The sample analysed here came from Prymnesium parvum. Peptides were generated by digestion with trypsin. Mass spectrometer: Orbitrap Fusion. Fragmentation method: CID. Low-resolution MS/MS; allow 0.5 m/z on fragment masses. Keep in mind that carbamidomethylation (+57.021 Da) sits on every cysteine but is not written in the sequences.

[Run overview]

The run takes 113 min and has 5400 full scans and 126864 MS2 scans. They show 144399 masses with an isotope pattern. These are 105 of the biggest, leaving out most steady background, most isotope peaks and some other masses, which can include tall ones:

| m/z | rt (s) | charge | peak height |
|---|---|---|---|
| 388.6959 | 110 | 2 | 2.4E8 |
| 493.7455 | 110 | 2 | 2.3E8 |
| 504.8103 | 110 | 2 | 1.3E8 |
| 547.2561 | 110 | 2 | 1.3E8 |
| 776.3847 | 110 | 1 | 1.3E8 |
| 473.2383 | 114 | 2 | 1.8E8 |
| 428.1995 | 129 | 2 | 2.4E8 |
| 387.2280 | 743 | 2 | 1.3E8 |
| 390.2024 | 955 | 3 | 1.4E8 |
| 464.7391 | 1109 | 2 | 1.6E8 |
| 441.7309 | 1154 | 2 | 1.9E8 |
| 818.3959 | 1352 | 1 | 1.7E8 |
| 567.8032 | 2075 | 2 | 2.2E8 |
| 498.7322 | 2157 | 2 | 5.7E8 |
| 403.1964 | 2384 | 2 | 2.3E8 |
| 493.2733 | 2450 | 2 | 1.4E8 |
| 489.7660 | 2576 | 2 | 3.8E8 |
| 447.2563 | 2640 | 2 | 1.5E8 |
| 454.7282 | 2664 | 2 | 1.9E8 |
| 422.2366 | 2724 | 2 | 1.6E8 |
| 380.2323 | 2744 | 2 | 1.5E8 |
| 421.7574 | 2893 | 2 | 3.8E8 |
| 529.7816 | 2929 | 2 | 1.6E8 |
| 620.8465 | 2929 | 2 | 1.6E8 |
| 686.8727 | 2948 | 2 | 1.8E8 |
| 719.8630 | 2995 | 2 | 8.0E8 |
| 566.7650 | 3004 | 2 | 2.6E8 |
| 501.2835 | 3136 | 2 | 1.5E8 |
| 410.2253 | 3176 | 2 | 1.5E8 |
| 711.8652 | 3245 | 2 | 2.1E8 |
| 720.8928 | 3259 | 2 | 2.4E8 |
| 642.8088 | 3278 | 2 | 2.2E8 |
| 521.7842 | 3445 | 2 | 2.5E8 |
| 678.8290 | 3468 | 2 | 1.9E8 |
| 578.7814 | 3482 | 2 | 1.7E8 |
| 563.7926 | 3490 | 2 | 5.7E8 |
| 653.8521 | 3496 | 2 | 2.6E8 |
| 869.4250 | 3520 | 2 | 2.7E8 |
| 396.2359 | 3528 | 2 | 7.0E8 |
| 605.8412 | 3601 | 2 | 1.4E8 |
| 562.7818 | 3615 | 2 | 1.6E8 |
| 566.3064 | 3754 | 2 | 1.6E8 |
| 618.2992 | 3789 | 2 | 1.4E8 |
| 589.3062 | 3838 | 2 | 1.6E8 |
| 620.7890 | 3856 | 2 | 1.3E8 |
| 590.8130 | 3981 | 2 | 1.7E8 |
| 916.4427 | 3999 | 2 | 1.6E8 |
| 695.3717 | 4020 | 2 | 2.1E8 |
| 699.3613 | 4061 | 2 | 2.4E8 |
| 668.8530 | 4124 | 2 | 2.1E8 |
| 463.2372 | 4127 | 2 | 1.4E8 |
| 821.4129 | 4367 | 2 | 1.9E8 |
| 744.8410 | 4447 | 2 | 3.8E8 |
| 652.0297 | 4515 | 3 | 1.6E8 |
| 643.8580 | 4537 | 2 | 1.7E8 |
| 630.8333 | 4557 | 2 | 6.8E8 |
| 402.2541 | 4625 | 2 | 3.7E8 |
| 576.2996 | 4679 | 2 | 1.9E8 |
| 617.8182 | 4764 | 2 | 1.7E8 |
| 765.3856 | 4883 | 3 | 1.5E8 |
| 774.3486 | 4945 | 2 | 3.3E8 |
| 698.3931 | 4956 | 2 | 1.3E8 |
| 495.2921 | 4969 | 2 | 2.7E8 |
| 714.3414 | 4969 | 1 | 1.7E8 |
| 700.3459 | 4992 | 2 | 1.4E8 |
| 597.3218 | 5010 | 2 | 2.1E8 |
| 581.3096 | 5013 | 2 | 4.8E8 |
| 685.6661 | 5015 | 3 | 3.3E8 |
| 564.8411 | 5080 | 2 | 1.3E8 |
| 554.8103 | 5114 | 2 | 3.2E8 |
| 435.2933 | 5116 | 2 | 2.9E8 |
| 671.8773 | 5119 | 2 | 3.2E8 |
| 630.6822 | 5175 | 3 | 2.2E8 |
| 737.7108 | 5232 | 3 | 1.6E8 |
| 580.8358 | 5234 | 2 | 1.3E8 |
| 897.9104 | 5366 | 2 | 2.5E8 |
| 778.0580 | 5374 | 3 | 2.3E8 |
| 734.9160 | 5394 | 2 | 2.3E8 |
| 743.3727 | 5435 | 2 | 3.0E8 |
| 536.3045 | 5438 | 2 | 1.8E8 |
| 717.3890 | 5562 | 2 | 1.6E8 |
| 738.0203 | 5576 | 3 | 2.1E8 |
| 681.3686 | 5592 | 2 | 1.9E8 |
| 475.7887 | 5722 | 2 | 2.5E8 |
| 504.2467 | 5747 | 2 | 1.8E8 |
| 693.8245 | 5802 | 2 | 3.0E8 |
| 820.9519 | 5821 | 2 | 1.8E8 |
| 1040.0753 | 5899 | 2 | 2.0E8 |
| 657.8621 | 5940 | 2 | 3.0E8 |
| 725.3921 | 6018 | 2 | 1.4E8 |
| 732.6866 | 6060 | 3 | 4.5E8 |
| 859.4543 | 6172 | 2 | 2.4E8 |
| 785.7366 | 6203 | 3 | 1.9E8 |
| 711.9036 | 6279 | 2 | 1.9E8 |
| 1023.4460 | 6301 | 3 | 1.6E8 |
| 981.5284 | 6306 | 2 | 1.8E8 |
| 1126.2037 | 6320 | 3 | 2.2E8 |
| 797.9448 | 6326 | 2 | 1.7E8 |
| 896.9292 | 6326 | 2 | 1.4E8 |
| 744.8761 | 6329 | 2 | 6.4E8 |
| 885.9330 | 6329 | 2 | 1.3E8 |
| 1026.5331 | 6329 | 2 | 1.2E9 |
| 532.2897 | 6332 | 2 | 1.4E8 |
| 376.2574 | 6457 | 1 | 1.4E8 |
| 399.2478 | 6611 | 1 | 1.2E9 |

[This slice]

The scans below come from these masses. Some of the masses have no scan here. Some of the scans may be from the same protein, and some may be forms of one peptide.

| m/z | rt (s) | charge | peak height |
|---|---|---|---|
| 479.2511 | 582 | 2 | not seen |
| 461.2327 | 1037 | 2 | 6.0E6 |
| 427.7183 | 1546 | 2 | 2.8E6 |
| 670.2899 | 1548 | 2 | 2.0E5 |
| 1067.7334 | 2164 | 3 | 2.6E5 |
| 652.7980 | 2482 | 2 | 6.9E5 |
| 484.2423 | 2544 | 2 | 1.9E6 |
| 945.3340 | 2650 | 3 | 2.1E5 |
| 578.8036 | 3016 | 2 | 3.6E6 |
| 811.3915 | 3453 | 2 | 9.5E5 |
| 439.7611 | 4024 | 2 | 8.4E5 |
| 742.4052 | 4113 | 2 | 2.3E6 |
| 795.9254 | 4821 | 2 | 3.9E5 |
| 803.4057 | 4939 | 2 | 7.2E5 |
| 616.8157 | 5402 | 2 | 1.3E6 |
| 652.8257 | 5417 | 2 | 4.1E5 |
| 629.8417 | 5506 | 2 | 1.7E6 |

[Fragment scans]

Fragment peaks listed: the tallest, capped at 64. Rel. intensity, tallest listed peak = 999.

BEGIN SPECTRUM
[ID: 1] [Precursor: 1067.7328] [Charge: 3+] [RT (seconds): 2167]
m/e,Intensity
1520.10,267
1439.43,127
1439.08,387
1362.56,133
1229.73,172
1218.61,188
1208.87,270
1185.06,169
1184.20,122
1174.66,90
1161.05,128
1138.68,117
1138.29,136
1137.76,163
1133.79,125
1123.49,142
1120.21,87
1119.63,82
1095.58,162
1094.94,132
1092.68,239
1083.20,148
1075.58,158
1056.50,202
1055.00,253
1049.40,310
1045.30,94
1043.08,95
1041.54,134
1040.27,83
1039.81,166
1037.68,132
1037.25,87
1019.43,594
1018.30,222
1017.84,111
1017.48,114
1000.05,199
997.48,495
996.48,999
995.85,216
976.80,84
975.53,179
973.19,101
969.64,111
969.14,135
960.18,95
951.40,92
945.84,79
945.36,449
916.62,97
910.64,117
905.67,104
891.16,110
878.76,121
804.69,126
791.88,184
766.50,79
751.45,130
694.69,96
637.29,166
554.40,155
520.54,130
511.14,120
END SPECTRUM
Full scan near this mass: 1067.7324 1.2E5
Peaks accounted for: none made
Proposed peptide: not identified

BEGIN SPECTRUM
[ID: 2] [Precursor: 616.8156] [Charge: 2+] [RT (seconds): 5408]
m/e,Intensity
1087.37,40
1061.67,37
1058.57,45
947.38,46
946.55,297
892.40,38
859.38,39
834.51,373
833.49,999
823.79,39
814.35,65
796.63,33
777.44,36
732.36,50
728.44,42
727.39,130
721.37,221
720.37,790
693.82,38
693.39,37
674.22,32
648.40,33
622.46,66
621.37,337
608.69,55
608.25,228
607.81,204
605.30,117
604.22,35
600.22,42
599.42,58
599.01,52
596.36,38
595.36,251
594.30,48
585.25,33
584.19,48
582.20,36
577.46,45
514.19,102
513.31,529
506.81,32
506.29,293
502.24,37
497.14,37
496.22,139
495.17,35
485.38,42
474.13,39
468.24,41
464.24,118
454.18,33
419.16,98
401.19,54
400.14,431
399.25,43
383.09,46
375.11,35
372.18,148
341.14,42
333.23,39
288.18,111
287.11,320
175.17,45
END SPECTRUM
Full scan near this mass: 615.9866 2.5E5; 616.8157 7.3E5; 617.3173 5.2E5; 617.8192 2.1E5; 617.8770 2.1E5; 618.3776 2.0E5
Peaks accounted for:
  175.17 y1
  287.11 b3
  288.18 y2
  372.18 a4
  383.09 b4-NH3
  400.14 b4
  419.16 y3
  495.17 b5-H2O
  496.22 b5-NH3
  497.14 b5-NH3+i
  506.29 y4
  513.31 b5
  514.19 b5+i
  594.30 b6-H2O
  595.36 b6-NH3
  596.36 b6-NH3+i
  604.22 y5-NH3
  607.81 precursor-H2O(2+)
  621.37 y5
  622.46 y5+i
  720.37 y6
  721.37 y6+i
  727.39 b7
  728.44 b7+i
  814.35 b8
  833.49 y7
  834.51 y7+i
  946.55 y8
  947.38 y8+i
  1058.57 b10
  1061.67 y9
Proposed peptide: NGDILVDSMLR
Probability correct: 99%
From: FAD/NAD(P)-binding domain-containing protein (AB1Y20_016055, A0AB34K2N0)

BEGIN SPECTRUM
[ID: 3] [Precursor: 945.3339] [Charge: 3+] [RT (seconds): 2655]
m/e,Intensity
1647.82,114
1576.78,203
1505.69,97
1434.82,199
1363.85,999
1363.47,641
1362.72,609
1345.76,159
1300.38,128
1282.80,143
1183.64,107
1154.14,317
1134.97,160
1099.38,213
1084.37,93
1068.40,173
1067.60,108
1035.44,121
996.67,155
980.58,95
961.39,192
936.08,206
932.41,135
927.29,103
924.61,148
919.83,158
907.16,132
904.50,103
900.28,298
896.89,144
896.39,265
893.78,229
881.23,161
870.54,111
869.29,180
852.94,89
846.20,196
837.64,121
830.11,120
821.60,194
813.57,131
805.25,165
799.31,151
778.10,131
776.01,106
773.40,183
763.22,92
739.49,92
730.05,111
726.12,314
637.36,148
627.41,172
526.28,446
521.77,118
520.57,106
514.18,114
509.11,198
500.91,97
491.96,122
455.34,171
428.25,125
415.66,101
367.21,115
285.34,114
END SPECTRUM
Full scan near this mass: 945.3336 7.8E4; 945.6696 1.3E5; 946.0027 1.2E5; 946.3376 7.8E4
Peaks accounted for:
  521.77 y9(2+) or b9(2+)
  776.01 y20(3+)
  799.31 y6-H2O
  896.89 y15(2+) or b15(2+)
  927.29 b8
  1099.38 y19(2+)
  1154.14 b20(2+)
Proposed peptide: EGYCQSDSDSMDEQCPGACEEHSR
Probability correct: 90%
From: Glycosyltransferase 61 catalytic domain-containing protein (AB1Y20_013201, A0AB34INL0)

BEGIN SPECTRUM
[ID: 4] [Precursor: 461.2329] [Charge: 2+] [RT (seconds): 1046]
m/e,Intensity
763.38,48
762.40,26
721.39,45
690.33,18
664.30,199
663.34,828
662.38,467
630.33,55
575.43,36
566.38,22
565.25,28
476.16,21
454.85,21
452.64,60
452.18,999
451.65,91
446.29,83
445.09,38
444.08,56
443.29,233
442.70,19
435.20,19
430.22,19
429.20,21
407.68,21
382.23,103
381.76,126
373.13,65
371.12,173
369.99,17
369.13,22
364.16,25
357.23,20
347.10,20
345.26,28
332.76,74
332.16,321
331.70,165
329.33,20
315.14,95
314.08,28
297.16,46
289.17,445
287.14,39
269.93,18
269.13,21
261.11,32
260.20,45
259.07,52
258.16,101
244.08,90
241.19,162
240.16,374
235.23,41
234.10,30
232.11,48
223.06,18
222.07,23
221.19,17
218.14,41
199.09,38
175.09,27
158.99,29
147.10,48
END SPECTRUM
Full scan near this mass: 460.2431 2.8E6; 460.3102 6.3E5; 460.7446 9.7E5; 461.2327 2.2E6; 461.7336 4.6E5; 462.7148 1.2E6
Peaks accounted for:
  158.99 b2
  175.09 y1
  332.16 y6(2+)
  345.26 y3
  347.10 b4
  382.23 y7(2+)
  446.29 y4
  452.18 precursor-H2O(2+)
  476.16 b5
  575.43 y5
  662.38 y6
  690.33 b7
  763.38 y7
Proposed peptide: TGTSETLGR
Probability correct: 99%
From: FAD/NAD(P)-binding domain-containing protein (AB1Y20_016055, A0AB34K2N0)

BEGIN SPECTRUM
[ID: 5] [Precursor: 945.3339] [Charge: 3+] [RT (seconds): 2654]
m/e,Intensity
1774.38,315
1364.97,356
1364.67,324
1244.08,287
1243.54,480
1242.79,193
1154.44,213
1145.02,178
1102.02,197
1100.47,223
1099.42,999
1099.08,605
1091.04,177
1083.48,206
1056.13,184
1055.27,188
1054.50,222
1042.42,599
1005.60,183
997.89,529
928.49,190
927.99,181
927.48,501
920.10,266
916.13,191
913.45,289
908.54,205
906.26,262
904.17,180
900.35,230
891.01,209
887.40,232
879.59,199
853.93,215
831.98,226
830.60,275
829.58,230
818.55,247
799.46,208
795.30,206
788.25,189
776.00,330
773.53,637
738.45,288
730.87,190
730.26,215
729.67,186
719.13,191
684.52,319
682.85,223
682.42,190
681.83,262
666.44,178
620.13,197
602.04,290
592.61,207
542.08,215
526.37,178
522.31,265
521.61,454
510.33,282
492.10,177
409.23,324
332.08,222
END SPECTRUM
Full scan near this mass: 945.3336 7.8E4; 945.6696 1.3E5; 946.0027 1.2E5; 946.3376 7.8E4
Same precursor as scan 3 and at about the same time. The peaks in common include scan 3's b8, y19(2+) and y20(3+).
Peaks accounted for:
  332.08 b3-H2O
  409.23 y6(2+)
  510.33 b4 or y4-H2O
  602.04 y10(2+)
  730.26 y12(2+)
  776.00 y20(3+)
  788.25 y13(2+)
  799.46 y6-H2O
  927.48 b8
  997.89 y17(2+)
  1042.42 y9 or b9
  1099.08 y19(2+)
  1145.02 b20-H2O(2+)
Proposed peptide: EGYCQSDSDSMDEQCPGACEEHSR
Probability correct: 99%
From: Glycosyltransferase 61 catalytic domain-containing protein (AB1Y20_013201, A0AB34INL0)

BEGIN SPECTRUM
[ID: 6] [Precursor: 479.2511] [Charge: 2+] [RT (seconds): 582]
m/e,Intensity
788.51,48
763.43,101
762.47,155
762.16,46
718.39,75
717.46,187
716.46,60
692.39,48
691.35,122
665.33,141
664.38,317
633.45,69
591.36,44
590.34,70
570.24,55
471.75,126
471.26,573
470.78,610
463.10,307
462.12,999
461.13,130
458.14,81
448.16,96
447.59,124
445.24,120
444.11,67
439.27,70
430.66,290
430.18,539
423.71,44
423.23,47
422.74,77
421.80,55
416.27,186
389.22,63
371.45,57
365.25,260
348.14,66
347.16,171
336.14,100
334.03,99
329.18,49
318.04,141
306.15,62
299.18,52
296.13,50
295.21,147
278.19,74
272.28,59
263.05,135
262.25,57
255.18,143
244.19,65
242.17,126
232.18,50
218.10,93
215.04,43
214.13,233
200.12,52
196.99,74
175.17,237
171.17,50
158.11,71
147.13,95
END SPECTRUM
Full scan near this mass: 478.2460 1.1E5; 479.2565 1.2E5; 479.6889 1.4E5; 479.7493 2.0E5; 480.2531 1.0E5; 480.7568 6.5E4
Peaks accounted for: none made
Proposed peptide: not identified

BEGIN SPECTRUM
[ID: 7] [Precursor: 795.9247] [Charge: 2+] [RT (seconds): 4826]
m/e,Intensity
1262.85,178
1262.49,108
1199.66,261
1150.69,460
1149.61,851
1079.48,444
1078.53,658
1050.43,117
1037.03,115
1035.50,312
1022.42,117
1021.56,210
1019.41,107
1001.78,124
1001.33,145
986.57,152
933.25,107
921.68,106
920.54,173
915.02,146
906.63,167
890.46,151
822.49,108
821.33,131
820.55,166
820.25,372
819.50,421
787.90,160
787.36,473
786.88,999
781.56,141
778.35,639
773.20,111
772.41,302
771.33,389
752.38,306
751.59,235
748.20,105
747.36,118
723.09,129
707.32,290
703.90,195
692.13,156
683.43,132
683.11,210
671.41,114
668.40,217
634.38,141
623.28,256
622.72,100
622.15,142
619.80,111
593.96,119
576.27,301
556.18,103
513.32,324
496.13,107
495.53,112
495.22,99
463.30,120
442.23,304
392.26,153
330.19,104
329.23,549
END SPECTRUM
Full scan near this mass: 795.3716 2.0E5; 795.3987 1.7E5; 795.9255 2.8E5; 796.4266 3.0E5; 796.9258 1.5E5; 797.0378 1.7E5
Peaks accounted for:
  329.23 b3
  392.26 y4
  442.23 b4
  463.30 y5
  495.22 b5-H2O
  513.32 b5
  576.27 y6
  671.41 b7
  707.32 y7
  752.38 y15(2+)
  786.88 precursor-H2O(2+)
  920.54 y9
  921.68 y9+i
  1021.56 y10
  1022.42 y10+i
  1078.53 y11
  1079.48 y11+i
  1149.61 y12
  1150.69 y12+i
  1199.66 b12
Proposed peptide: SQLIAGTNVMLATGSK
Probability correct: 99%
From: FAD/NAD(P)-binding domain-containing protein (AB1Y20_016055, A0AB34K2N0)

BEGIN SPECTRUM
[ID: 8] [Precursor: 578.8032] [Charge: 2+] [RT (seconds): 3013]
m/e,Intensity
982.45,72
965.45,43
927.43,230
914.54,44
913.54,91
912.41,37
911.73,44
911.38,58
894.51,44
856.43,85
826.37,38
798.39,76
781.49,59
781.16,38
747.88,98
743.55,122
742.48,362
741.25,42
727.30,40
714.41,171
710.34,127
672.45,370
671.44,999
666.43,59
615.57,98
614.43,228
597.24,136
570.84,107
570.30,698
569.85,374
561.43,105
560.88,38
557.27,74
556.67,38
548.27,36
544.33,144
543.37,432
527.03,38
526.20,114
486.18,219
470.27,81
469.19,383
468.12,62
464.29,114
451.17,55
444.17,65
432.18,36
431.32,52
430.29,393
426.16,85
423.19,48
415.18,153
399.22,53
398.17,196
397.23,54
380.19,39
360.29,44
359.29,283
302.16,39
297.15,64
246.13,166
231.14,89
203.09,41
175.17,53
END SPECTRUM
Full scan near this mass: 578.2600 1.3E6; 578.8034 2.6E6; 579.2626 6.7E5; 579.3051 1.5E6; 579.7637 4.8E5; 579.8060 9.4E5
Peaks accounted for:
  175.17 y1
  246.13 y2
  359.29 y3
  360.29 y3+i
  397.23 b5-H2O
  398.17 b5-NH3
  399.22 b5-NH3+i
  415.18 b5
  430.29 y4
  431.32 y4+i
  468.12 b6-H2O
  469.19 b6-NH3
  470.27 b6-NH3+i
  486.18 b6
  526.20 b7-NH3
  527.03 b7-NH3+i
  543.37 y5
  544.33 y5+i
  569.85 precursor-H2O(2+)
  597.24 b8-NH3
  614.43 y6
  615.57 y6+i
  671.44 y7
  672.45 y7+i
  710.34 b9-NH3
  727.30 b9
  742.48 y8
  743.55 y8+i
  798.39 b10
  856.43 y9
  894.51 b11-NH3
  911.38 b11
  913.54 y10
  914.54 y10+i
  965.45 b12-NH3
  982.45 b12
Proposed peptide: AGDGNAGALALAR
Probability correct: 99%
From: FAD/NAD(P)-binding domain-containing protein (AB1Y20_016055, A0AB34K2N0)

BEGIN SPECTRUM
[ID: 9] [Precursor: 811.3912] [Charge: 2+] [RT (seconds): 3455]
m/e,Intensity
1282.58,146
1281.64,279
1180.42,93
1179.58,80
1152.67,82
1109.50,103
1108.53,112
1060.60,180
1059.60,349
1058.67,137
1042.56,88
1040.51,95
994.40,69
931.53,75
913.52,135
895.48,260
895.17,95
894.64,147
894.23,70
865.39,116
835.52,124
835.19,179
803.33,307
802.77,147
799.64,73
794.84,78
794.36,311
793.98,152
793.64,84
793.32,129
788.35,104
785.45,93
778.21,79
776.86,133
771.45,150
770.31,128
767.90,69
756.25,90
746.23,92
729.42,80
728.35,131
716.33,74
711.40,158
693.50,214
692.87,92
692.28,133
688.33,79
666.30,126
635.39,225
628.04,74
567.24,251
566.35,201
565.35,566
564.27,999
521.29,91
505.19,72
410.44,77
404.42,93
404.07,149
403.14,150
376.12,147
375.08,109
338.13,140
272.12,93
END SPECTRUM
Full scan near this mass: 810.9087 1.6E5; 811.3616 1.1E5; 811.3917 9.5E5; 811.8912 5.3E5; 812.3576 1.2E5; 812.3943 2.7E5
Peaks accounted for:
  338.13 y2
  564.27 y4
  635.39 y5
  692.28 y6
  711.40 b8-NH3
  728.35 b8
  729.42 b8+i
  793.32 y7
  802.77 precursor-H2O(2+)
  803.33 precursor-NH3(2+)
  894.64 y8
  913.52 b10-NH3
  1040.51 b12-H2O
  1058.67 b12
  1108.53 y10
  1179.58 y11
Proposed peptide: GQGVTADVTTGAPEYR
Probability correct: 99%
From: Ciliary microtubule inner protein 2A-C-like domain-containing protein (AB1Y20_014570, A0AB34IDA3)

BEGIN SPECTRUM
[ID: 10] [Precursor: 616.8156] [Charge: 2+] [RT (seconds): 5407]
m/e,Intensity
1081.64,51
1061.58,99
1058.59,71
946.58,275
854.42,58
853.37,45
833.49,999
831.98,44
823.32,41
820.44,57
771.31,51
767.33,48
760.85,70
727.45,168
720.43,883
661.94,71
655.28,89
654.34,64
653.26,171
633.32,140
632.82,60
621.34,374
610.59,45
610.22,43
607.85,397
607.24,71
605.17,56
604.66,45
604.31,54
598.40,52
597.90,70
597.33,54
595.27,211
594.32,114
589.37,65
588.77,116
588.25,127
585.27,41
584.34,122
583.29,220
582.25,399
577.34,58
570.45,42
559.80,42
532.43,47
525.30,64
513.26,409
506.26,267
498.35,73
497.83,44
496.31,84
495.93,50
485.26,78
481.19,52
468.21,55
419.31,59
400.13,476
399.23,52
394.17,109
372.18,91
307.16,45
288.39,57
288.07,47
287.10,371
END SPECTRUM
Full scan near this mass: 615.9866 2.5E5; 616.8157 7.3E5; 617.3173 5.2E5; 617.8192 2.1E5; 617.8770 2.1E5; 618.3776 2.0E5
The same precursor as scan 2 and at about the same time. Recurring here: that scan's b10, y3, y4, y5, y6, y7, y8 and y9.
Peaks accounted for:
  287.10 b3
  372.18 a4
  400.13 b4
  419.31 y3
  485.26 a5
  496.31 b5-NH3
  506.26 y4
  513.26 b5
  559.80 y10(2+)
  594.32 b6-H2O
  595.27 b6-NH3
  604.31 y5-NH3
  607.85 precursor-H2O(2+)
  621.34 y5
  720.43 y6
  727.45 b7
  833.49 y7
  946.58 y8
  1058.59 b10
  1061.58 y9
Proposed peptide: NGDILVDSMLR
Probability correct: 99%
From: FAD/NAD(P)-binding domain-containing protein (AB1Y20_016055, A0AB34K2N0)

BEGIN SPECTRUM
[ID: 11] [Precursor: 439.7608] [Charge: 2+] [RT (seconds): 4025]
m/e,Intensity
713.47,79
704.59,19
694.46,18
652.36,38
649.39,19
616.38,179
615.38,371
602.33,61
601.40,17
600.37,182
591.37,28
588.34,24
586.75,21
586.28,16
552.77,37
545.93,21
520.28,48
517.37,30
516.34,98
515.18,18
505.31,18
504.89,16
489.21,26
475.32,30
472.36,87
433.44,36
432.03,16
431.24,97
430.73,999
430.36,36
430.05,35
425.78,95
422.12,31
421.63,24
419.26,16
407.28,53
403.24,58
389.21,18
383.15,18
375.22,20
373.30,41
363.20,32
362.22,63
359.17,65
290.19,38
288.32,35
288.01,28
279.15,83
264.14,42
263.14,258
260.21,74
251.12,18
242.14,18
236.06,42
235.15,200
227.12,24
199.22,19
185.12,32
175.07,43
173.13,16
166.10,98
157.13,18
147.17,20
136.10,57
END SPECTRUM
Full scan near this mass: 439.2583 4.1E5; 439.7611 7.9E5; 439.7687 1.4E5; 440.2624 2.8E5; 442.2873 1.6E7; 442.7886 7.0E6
Peaks accounted for:
  175.07 y1
  235.15 a2
  263.14 b2
  290.19 y2
  362.22 b3
  403.24 y3
  430.73 precursor-H2O(2+)
  431.24 precursor-NH3(2+)
  475.32 b4
  516.34 y4
  517.37 y4+i
  588.34 b5
  615.38 y5
  616.38 y5+i
Proposed peptide: YVVLLDR isolated at M+1
Probability correct: 90%
Not ruled out: YVVLIDR isolated at M+1, 10%
I/L variants: identical fragment masses.
From: Glycosyltransferase 61 catalytic domain-containing protein (AB1Y20_013201, A0AB34INL0)

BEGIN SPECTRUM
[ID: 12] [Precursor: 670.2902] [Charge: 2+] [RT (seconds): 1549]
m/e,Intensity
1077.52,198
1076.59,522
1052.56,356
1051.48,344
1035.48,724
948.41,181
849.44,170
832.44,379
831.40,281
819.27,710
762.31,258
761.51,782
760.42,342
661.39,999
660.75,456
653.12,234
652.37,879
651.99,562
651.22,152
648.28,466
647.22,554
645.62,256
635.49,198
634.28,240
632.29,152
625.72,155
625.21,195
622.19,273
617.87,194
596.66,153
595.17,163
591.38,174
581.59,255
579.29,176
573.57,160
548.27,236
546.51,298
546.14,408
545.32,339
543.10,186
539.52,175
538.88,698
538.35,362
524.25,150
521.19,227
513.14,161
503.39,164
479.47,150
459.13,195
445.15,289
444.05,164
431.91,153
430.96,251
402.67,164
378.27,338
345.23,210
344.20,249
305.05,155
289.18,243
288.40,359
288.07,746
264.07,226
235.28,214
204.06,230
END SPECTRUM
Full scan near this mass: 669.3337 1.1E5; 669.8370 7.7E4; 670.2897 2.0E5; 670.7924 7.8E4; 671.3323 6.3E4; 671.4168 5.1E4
Peaks accounted for:
  204.06 y2
  305.05 b3
  445.15 y5
  521.19 b5
  546.14 y6
  647.22 y7
  661.39 precursor-H2O(2+)
  762.31 y8
  819.27 y9
  948.41 y10
  1035.48 y11
Proposed peptide: SGCSEGDTTAGLGK
Probability correct: 99%
From: SMP-30/Gluconolactonase/LRE-like region domain-containing protein (AB1Y20_018978, A0AB34JT13)

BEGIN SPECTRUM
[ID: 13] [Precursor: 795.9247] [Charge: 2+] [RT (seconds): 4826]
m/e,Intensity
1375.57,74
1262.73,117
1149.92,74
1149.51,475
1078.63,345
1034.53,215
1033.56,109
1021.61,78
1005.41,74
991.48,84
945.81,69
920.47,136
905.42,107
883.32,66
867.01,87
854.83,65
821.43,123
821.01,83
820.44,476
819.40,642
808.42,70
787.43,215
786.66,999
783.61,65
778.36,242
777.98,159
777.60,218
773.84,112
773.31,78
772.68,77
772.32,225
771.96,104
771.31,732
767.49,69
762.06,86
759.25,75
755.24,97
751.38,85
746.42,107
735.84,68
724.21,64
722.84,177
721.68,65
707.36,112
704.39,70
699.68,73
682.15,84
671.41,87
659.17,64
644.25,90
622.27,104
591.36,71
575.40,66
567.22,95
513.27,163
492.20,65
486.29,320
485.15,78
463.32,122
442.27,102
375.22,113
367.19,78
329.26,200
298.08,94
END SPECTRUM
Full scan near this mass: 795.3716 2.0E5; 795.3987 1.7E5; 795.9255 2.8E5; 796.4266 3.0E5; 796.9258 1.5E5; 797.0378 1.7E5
The same precursor as scan 7 and at about the same time. Recurring here: that scan's b5, b7, y5, y7, y9, y10, y11 and y12.
Peaks accounted for:
  329.26 b3
  375.22 y4-NH3
  442.27 b4
  463.32 y5
  513.27 b5
  575.40 y12(2+)
  671.41 b7
  707.36 y7
  767.49 b8-H2O
  786.66 precursor-H2O(2+)
  920.47 y9
  1021.61 y10
  1078.63 y11
  1149.51 y12
  1262.73 y13
Proposed peptide: SQLIAGTNVMLATGSK
Probability correct: 99%
From: FAD/NAD(P)-binding domain-containing protein (AB1Y20_016055, A0AB34K2N0)

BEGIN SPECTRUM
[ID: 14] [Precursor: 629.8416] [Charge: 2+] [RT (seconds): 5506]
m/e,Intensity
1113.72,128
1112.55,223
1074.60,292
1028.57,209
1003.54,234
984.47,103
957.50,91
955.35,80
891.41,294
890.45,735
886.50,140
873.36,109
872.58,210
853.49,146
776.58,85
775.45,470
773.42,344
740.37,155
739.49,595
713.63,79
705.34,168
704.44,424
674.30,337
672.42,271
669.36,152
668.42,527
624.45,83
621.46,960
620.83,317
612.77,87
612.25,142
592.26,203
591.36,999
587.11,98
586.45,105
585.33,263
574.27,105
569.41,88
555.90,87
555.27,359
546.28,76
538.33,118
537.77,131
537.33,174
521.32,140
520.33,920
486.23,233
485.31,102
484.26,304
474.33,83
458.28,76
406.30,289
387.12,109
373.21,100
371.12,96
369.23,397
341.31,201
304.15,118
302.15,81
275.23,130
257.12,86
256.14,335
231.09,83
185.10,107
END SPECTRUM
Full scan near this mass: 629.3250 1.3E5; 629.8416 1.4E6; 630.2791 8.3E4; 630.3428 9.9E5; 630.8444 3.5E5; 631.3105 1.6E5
Peaks accounted for:
  185.10 b2
  256.14 b3
  275.23 y2
  341.31 a4
  369.23 b4
  406.30 y3
  484.26 b5
  485.31 b5+i
  520.33 y4
  521.32 y4+i
  537.33 b6-H2O
  537.77 y10(2+)
  555.27 b6
  574.27 y5-NH3
  591.36 y5
  592.26 y5+i
  620.83 precursor-H2O(2+)
  668.42 b7
  669.36 b7+i
  704.44 y6
  705.34 y6+i
  739.49 b8
  740.37 b8+i
  775.45 y7
  776.58 y7+i
  853.49 b9
  890.45 y8
  891.41 y8+i
  984.47 b10
  1003.54 y9
  1074.60 y10
  1112.55 b11
  1113.72 b11+i
Proposed peptide: LAALDALANMQK
Probability correct: 99%
From: FAD/NAD(P)-binding domain-containing protein (AB1Y20_016055, A0AB34K2N0)

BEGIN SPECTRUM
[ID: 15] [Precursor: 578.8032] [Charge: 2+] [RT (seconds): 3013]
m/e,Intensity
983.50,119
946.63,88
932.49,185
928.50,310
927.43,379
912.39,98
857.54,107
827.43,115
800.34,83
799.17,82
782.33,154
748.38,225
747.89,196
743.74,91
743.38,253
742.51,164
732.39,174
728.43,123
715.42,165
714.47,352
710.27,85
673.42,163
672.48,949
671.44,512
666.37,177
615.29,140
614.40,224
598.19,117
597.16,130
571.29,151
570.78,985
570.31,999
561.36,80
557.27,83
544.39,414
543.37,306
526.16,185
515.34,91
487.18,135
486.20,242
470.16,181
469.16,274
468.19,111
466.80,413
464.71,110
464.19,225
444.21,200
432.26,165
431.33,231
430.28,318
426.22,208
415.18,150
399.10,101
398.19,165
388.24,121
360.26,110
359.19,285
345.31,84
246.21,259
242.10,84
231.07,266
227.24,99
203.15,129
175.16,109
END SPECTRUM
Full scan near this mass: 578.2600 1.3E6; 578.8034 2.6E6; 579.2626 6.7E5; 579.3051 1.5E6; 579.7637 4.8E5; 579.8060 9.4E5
Same precursor as scan 8 and at about the same time. Shared peaks include scan 8's y1, y2, y3, y4, y5, y6, y7 and y8.
Peaks accounted for:
  175.16 y1
  246.21 y2
  359.19 y3
  398.19 b5-NH3
  415.18 b5
  430.28 y4
  468.19 b6-H2O
  469.16 b6-NH3
  486.20 b6
  526.16 b7-NH3
  543.37 y5
  570.78 precursor-NH3(2+)
  614.40 y6
  671.44 y7
  710.27 b9-NH3
  742.51 y8
Proposed peptide: AGDGNAGALALAR
Probability correct: 99%
From: FAD/NAD(P)-binding domain-containing protein (AB1Y20_016055, A0AB34K2N0)

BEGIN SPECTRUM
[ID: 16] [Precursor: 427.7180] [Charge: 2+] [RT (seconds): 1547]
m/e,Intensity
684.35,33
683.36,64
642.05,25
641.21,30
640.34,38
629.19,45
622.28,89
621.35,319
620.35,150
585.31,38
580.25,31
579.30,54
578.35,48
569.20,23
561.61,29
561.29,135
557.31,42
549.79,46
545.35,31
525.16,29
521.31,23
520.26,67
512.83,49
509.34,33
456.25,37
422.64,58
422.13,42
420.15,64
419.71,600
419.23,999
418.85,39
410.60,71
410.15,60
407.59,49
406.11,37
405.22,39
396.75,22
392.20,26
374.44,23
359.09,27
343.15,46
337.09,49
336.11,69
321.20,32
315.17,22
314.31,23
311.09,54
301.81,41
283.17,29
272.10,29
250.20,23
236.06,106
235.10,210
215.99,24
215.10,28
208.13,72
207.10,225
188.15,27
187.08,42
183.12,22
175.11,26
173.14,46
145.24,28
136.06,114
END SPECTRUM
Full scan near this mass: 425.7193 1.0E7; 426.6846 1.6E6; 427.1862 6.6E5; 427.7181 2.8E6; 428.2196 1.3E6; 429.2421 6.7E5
Peaks accounted for: none made
Proposed peptide: unidentified

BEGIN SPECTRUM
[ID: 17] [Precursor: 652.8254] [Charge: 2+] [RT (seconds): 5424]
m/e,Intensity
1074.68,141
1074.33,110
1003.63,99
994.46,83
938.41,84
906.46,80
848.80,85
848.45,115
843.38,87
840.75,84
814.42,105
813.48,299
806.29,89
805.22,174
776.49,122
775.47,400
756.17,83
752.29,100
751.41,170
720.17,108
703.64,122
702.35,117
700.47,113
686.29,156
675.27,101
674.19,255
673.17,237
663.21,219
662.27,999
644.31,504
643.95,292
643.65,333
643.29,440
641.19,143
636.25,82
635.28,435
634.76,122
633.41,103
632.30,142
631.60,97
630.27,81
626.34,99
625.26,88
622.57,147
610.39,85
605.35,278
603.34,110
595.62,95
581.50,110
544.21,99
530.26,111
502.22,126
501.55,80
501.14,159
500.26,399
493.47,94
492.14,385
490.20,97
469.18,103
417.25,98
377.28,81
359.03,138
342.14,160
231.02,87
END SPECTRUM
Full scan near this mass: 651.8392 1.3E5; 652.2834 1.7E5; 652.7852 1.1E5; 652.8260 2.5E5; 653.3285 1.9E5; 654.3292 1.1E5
Peaks accounted for:
  231.02 b2
  377.28 y3
  417.25 b4
  492.14 y4
  530.26 b5
  605.35 y5
  643.29 b6
  643.65 precursor-H2O(2+)
  662.27 y6
  663.21 y6+i
  700.47 b7
  775.47 y7
  776.49 y7+i
  813.48 b8
  814.42 b8+i
  1003.63 y9
  1074.68 y10
Proposed peptide: MVADILGIDDSR
Probability correct: 99%
From: Glycosyltransferase 61 catalytic domain-containing protein (AB1Y20_013201, A0AB34INL0)

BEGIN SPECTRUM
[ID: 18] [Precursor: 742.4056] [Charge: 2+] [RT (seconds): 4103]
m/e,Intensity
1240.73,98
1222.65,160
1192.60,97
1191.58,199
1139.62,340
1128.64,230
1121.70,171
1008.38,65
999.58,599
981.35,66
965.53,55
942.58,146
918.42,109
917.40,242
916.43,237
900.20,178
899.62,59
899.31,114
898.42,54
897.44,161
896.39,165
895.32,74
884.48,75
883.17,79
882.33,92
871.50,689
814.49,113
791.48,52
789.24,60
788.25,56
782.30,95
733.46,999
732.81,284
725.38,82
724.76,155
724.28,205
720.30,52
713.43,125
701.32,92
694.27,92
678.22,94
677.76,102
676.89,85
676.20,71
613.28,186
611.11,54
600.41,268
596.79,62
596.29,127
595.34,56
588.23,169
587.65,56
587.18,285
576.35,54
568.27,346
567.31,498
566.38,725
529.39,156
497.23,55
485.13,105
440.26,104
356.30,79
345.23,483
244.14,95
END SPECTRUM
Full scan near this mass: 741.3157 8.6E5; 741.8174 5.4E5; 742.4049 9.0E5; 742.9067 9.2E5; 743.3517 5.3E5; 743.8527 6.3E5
Peaks accounted for: none made
Proposed peptide: unidentified

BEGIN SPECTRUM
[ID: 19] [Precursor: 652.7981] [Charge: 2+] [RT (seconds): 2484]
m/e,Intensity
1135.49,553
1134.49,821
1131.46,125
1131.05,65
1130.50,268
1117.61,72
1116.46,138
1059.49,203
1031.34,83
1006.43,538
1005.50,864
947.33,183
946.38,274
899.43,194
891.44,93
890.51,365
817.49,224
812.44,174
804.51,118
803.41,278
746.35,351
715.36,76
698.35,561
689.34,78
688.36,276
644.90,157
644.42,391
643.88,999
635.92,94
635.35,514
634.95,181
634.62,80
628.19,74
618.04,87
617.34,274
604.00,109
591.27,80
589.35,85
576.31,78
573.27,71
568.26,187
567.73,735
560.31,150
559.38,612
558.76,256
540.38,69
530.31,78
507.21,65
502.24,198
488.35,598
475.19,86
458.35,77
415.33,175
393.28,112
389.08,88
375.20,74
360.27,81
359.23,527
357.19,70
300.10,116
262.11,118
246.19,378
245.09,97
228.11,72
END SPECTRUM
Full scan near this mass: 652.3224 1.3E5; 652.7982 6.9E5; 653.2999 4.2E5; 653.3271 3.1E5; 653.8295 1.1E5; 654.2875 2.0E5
Peaks accounted for:
  228.11 y2-H2O
  246.19 y2
  300.10 b3
  359.23 y3
  360.27 y3+i
  415.33 b4
  488.35 y4
  502.24 b5
  559.38 y5
  560.31 y5+i
  567.73 y10(2+)
  617.34 b6 or y11(2+)
  643.88 precursor-H2O(2+)
  688.36 y6
  689.34 y6+i
  746.35 b7
  803.41 y7
  804.51 y7+i
  817.49 b8
  890.51 y8
  891.44 y8+i
  946.38 b9
  947.33 b9+i
  1005.50 y9
  1006.43 y9+i
  1059.49 b10
  1130.50 b11
  1134.49 y10
  1135.49 y10+i
Proposed peptide: AVEDSDEAELAR
Probability correct: 99%
From: Uncharacterized protein (AB1Y20_015769, A0AB34K2F5)

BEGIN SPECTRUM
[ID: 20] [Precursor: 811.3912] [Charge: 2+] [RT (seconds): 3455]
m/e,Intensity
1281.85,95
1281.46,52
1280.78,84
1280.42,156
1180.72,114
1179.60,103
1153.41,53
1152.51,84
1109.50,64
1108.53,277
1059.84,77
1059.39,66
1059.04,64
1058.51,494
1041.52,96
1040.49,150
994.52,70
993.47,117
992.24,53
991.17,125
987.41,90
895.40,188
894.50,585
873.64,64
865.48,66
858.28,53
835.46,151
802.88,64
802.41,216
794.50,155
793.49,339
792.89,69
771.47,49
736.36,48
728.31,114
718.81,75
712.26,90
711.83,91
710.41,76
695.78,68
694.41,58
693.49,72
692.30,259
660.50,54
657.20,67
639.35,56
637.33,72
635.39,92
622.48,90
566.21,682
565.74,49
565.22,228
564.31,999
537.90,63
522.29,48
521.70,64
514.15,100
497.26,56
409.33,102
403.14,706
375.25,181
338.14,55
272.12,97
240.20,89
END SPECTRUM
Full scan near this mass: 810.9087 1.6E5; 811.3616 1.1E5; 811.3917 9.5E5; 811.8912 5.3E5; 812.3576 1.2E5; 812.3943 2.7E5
Same precursor as scan 9 and at about the same time. The peaks in common include scan 9's y2, y4, y5, y6, y7, y8, y10 and y11.
Peaks accounted for:
  338.14 y2
  497.26 b6-NH3
  514.15 b6
  564.31 y4
  565.22 y4+i
  635.39 y5
  692.30 y6
  693.49 y6+i
  710.41 b8-H2O
  718.81 y14(2+)
  728.31 b8
  793.49 y7
  794.50 y7+i
  802.41 precursor-H2O(2+)
  894.50 y8
  895.40 y8+i
  987.41 b11
  993.47 y9
  994.52 y9+i
  1040.49 b12-H2O
  1058.51 b12
  1108.53 y10
  1109.50 y10+i
  1179.60 y11
  1280.78 y12
Proposed peptide: GQGVTADVTTGAPEYR
Probability correct: 99%
From: Ciliary microtubule inner protein 2A-C-like domain-containing protein (AB1Y20_014570, A0AB34IDA3)

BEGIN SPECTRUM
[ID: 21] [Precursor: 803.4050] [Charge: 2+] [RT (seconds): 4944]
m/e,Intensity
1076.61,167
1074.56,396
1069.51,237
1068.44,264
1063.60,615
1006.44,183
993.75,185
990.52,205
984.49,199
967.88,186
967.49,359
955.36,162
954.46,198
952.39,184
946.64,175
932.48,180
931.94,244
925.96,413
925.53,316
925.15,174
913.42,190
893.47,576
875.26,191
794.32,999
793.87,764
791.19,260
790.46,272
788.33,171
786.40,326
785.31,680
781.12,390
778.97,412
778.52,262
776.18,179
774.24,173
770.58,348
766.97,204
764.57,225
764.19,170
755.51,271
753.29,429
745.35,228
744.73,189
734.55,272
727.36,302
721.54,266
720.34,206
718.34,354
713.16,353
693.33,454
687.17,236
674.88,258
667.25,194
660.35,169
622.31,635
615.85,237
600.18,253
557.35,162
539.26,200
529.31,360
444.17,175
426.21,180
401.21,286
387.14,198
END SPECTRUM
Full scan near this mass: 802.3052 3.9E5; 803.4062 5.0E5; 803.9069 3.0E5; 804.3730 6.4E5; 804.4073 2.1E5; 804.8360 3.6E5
Peaks accounted for:
  401.21 y4-NH3
  600.18 b7
  622.31 y6
  674.88 y14(2+)
  693.33 y7
  718.34 y15(2+)
  794.32 precursor-H2O(2+)
  893.47 y9
  913.42 b10
  984.49 b11
  1006.44 y10
  1063.60 y11
Proposed peptide: AVSDGLGLEAAGM(ox)SLAK
Probability correct: 99%
From: FAD/NAD(P)-binding domain-containing protein (AB1Y20_016055, A0AB34K2N0)

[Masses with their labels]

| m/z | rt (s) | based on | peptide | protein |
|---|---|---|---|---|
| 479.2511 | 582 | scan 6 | unassigned | - |
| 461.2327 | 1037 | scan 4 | TGTSETLGR | FAD/NAD(P)-binding domain-containing protein (A0AB34K2N0) |
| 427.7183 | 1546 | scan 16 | unassigned | - |
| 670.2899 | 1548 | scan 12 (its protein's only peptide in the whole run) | SGCSEGDTTAGLGK | SMP-30/Gluconolactonase/LRE-like region domain-containing protein (A0AB34JT13) (rests on one peptide) |
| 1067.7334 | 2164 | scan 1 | unassigned | - |
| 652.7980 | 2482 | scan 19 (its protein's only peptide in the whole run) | AVEDSDEAELAR | Uncharacterized protein (A0AB34K2F5) (rests on one peptide) |
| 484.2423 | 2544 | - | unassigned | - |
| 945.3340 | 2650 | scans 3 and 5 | EGYCQSDSDSMDEQCPGACEEHSR | Glycosyltransferase 61 catalytic domain-containing protein (A0AB34INL0) |
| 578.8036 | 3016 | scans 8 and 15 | AGDGNAGALALAR | FAD/NAD(P)-binding domain-containing protein (A0AB34K2N0) |
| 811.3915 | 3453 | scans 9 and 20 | GQGVTADVTTGAPEYR | Ciliary microtubule inner protein 2A-C-like domain-containing protein (A0AB34IDA3) |
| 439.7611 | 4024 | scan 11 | YVVLLDR isolated at M+1 | Glycosyltransferase 61 catalytic domain-containing protein (A0AB34INL0) |
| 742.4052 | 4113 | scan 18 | unassigned | - |
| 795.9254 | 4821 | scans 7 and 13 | SQLIAGTNVMLATGSK | FAD/NAD(P)-binding domain-containing protein (A0AB34K2N0) |
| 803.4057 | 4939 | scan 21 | AVSDGLGLEAAGM(ox)SLAK | FAD/NAD(P)-binding domain-containing protein (A0AB34K2N0) |
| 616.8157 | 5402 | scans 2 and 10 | NGDILVDSMLR | FAD/NAD(P)-binding domain-containing protein (A0AB34K2N0) |
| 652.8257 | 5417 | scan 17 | MVADILGIDDSR | Glycosyltransferase 61 catalytic domain-containing protein (A0AB34INL0) |
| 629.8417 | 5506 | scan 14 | LAALDALANMQK | FAD/NAD(P)-binding domain-containing protein (A0AB34K2N0) |

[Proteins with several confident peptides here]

- Scans 2, 4, 7, 8, 10, 13, 14, 15 and 21: 6 peptides of FAD/NAD(P)-binding domain-containing protein (AB1Y20_016055, A0AB34K2N0). These scans cover residues 153-165, 194-209, 350-358, 374-401 and 587-598 of its 666 residues.
- Scans 3, 5, 11 and 17: 3 peptides of Glycosyltransferase 61 catalytic domain-containing protein (AB1Y20_013201, A0AB34INL0). These scans cover residues 31-54, 420-426 and 574-585 of its 602 residues.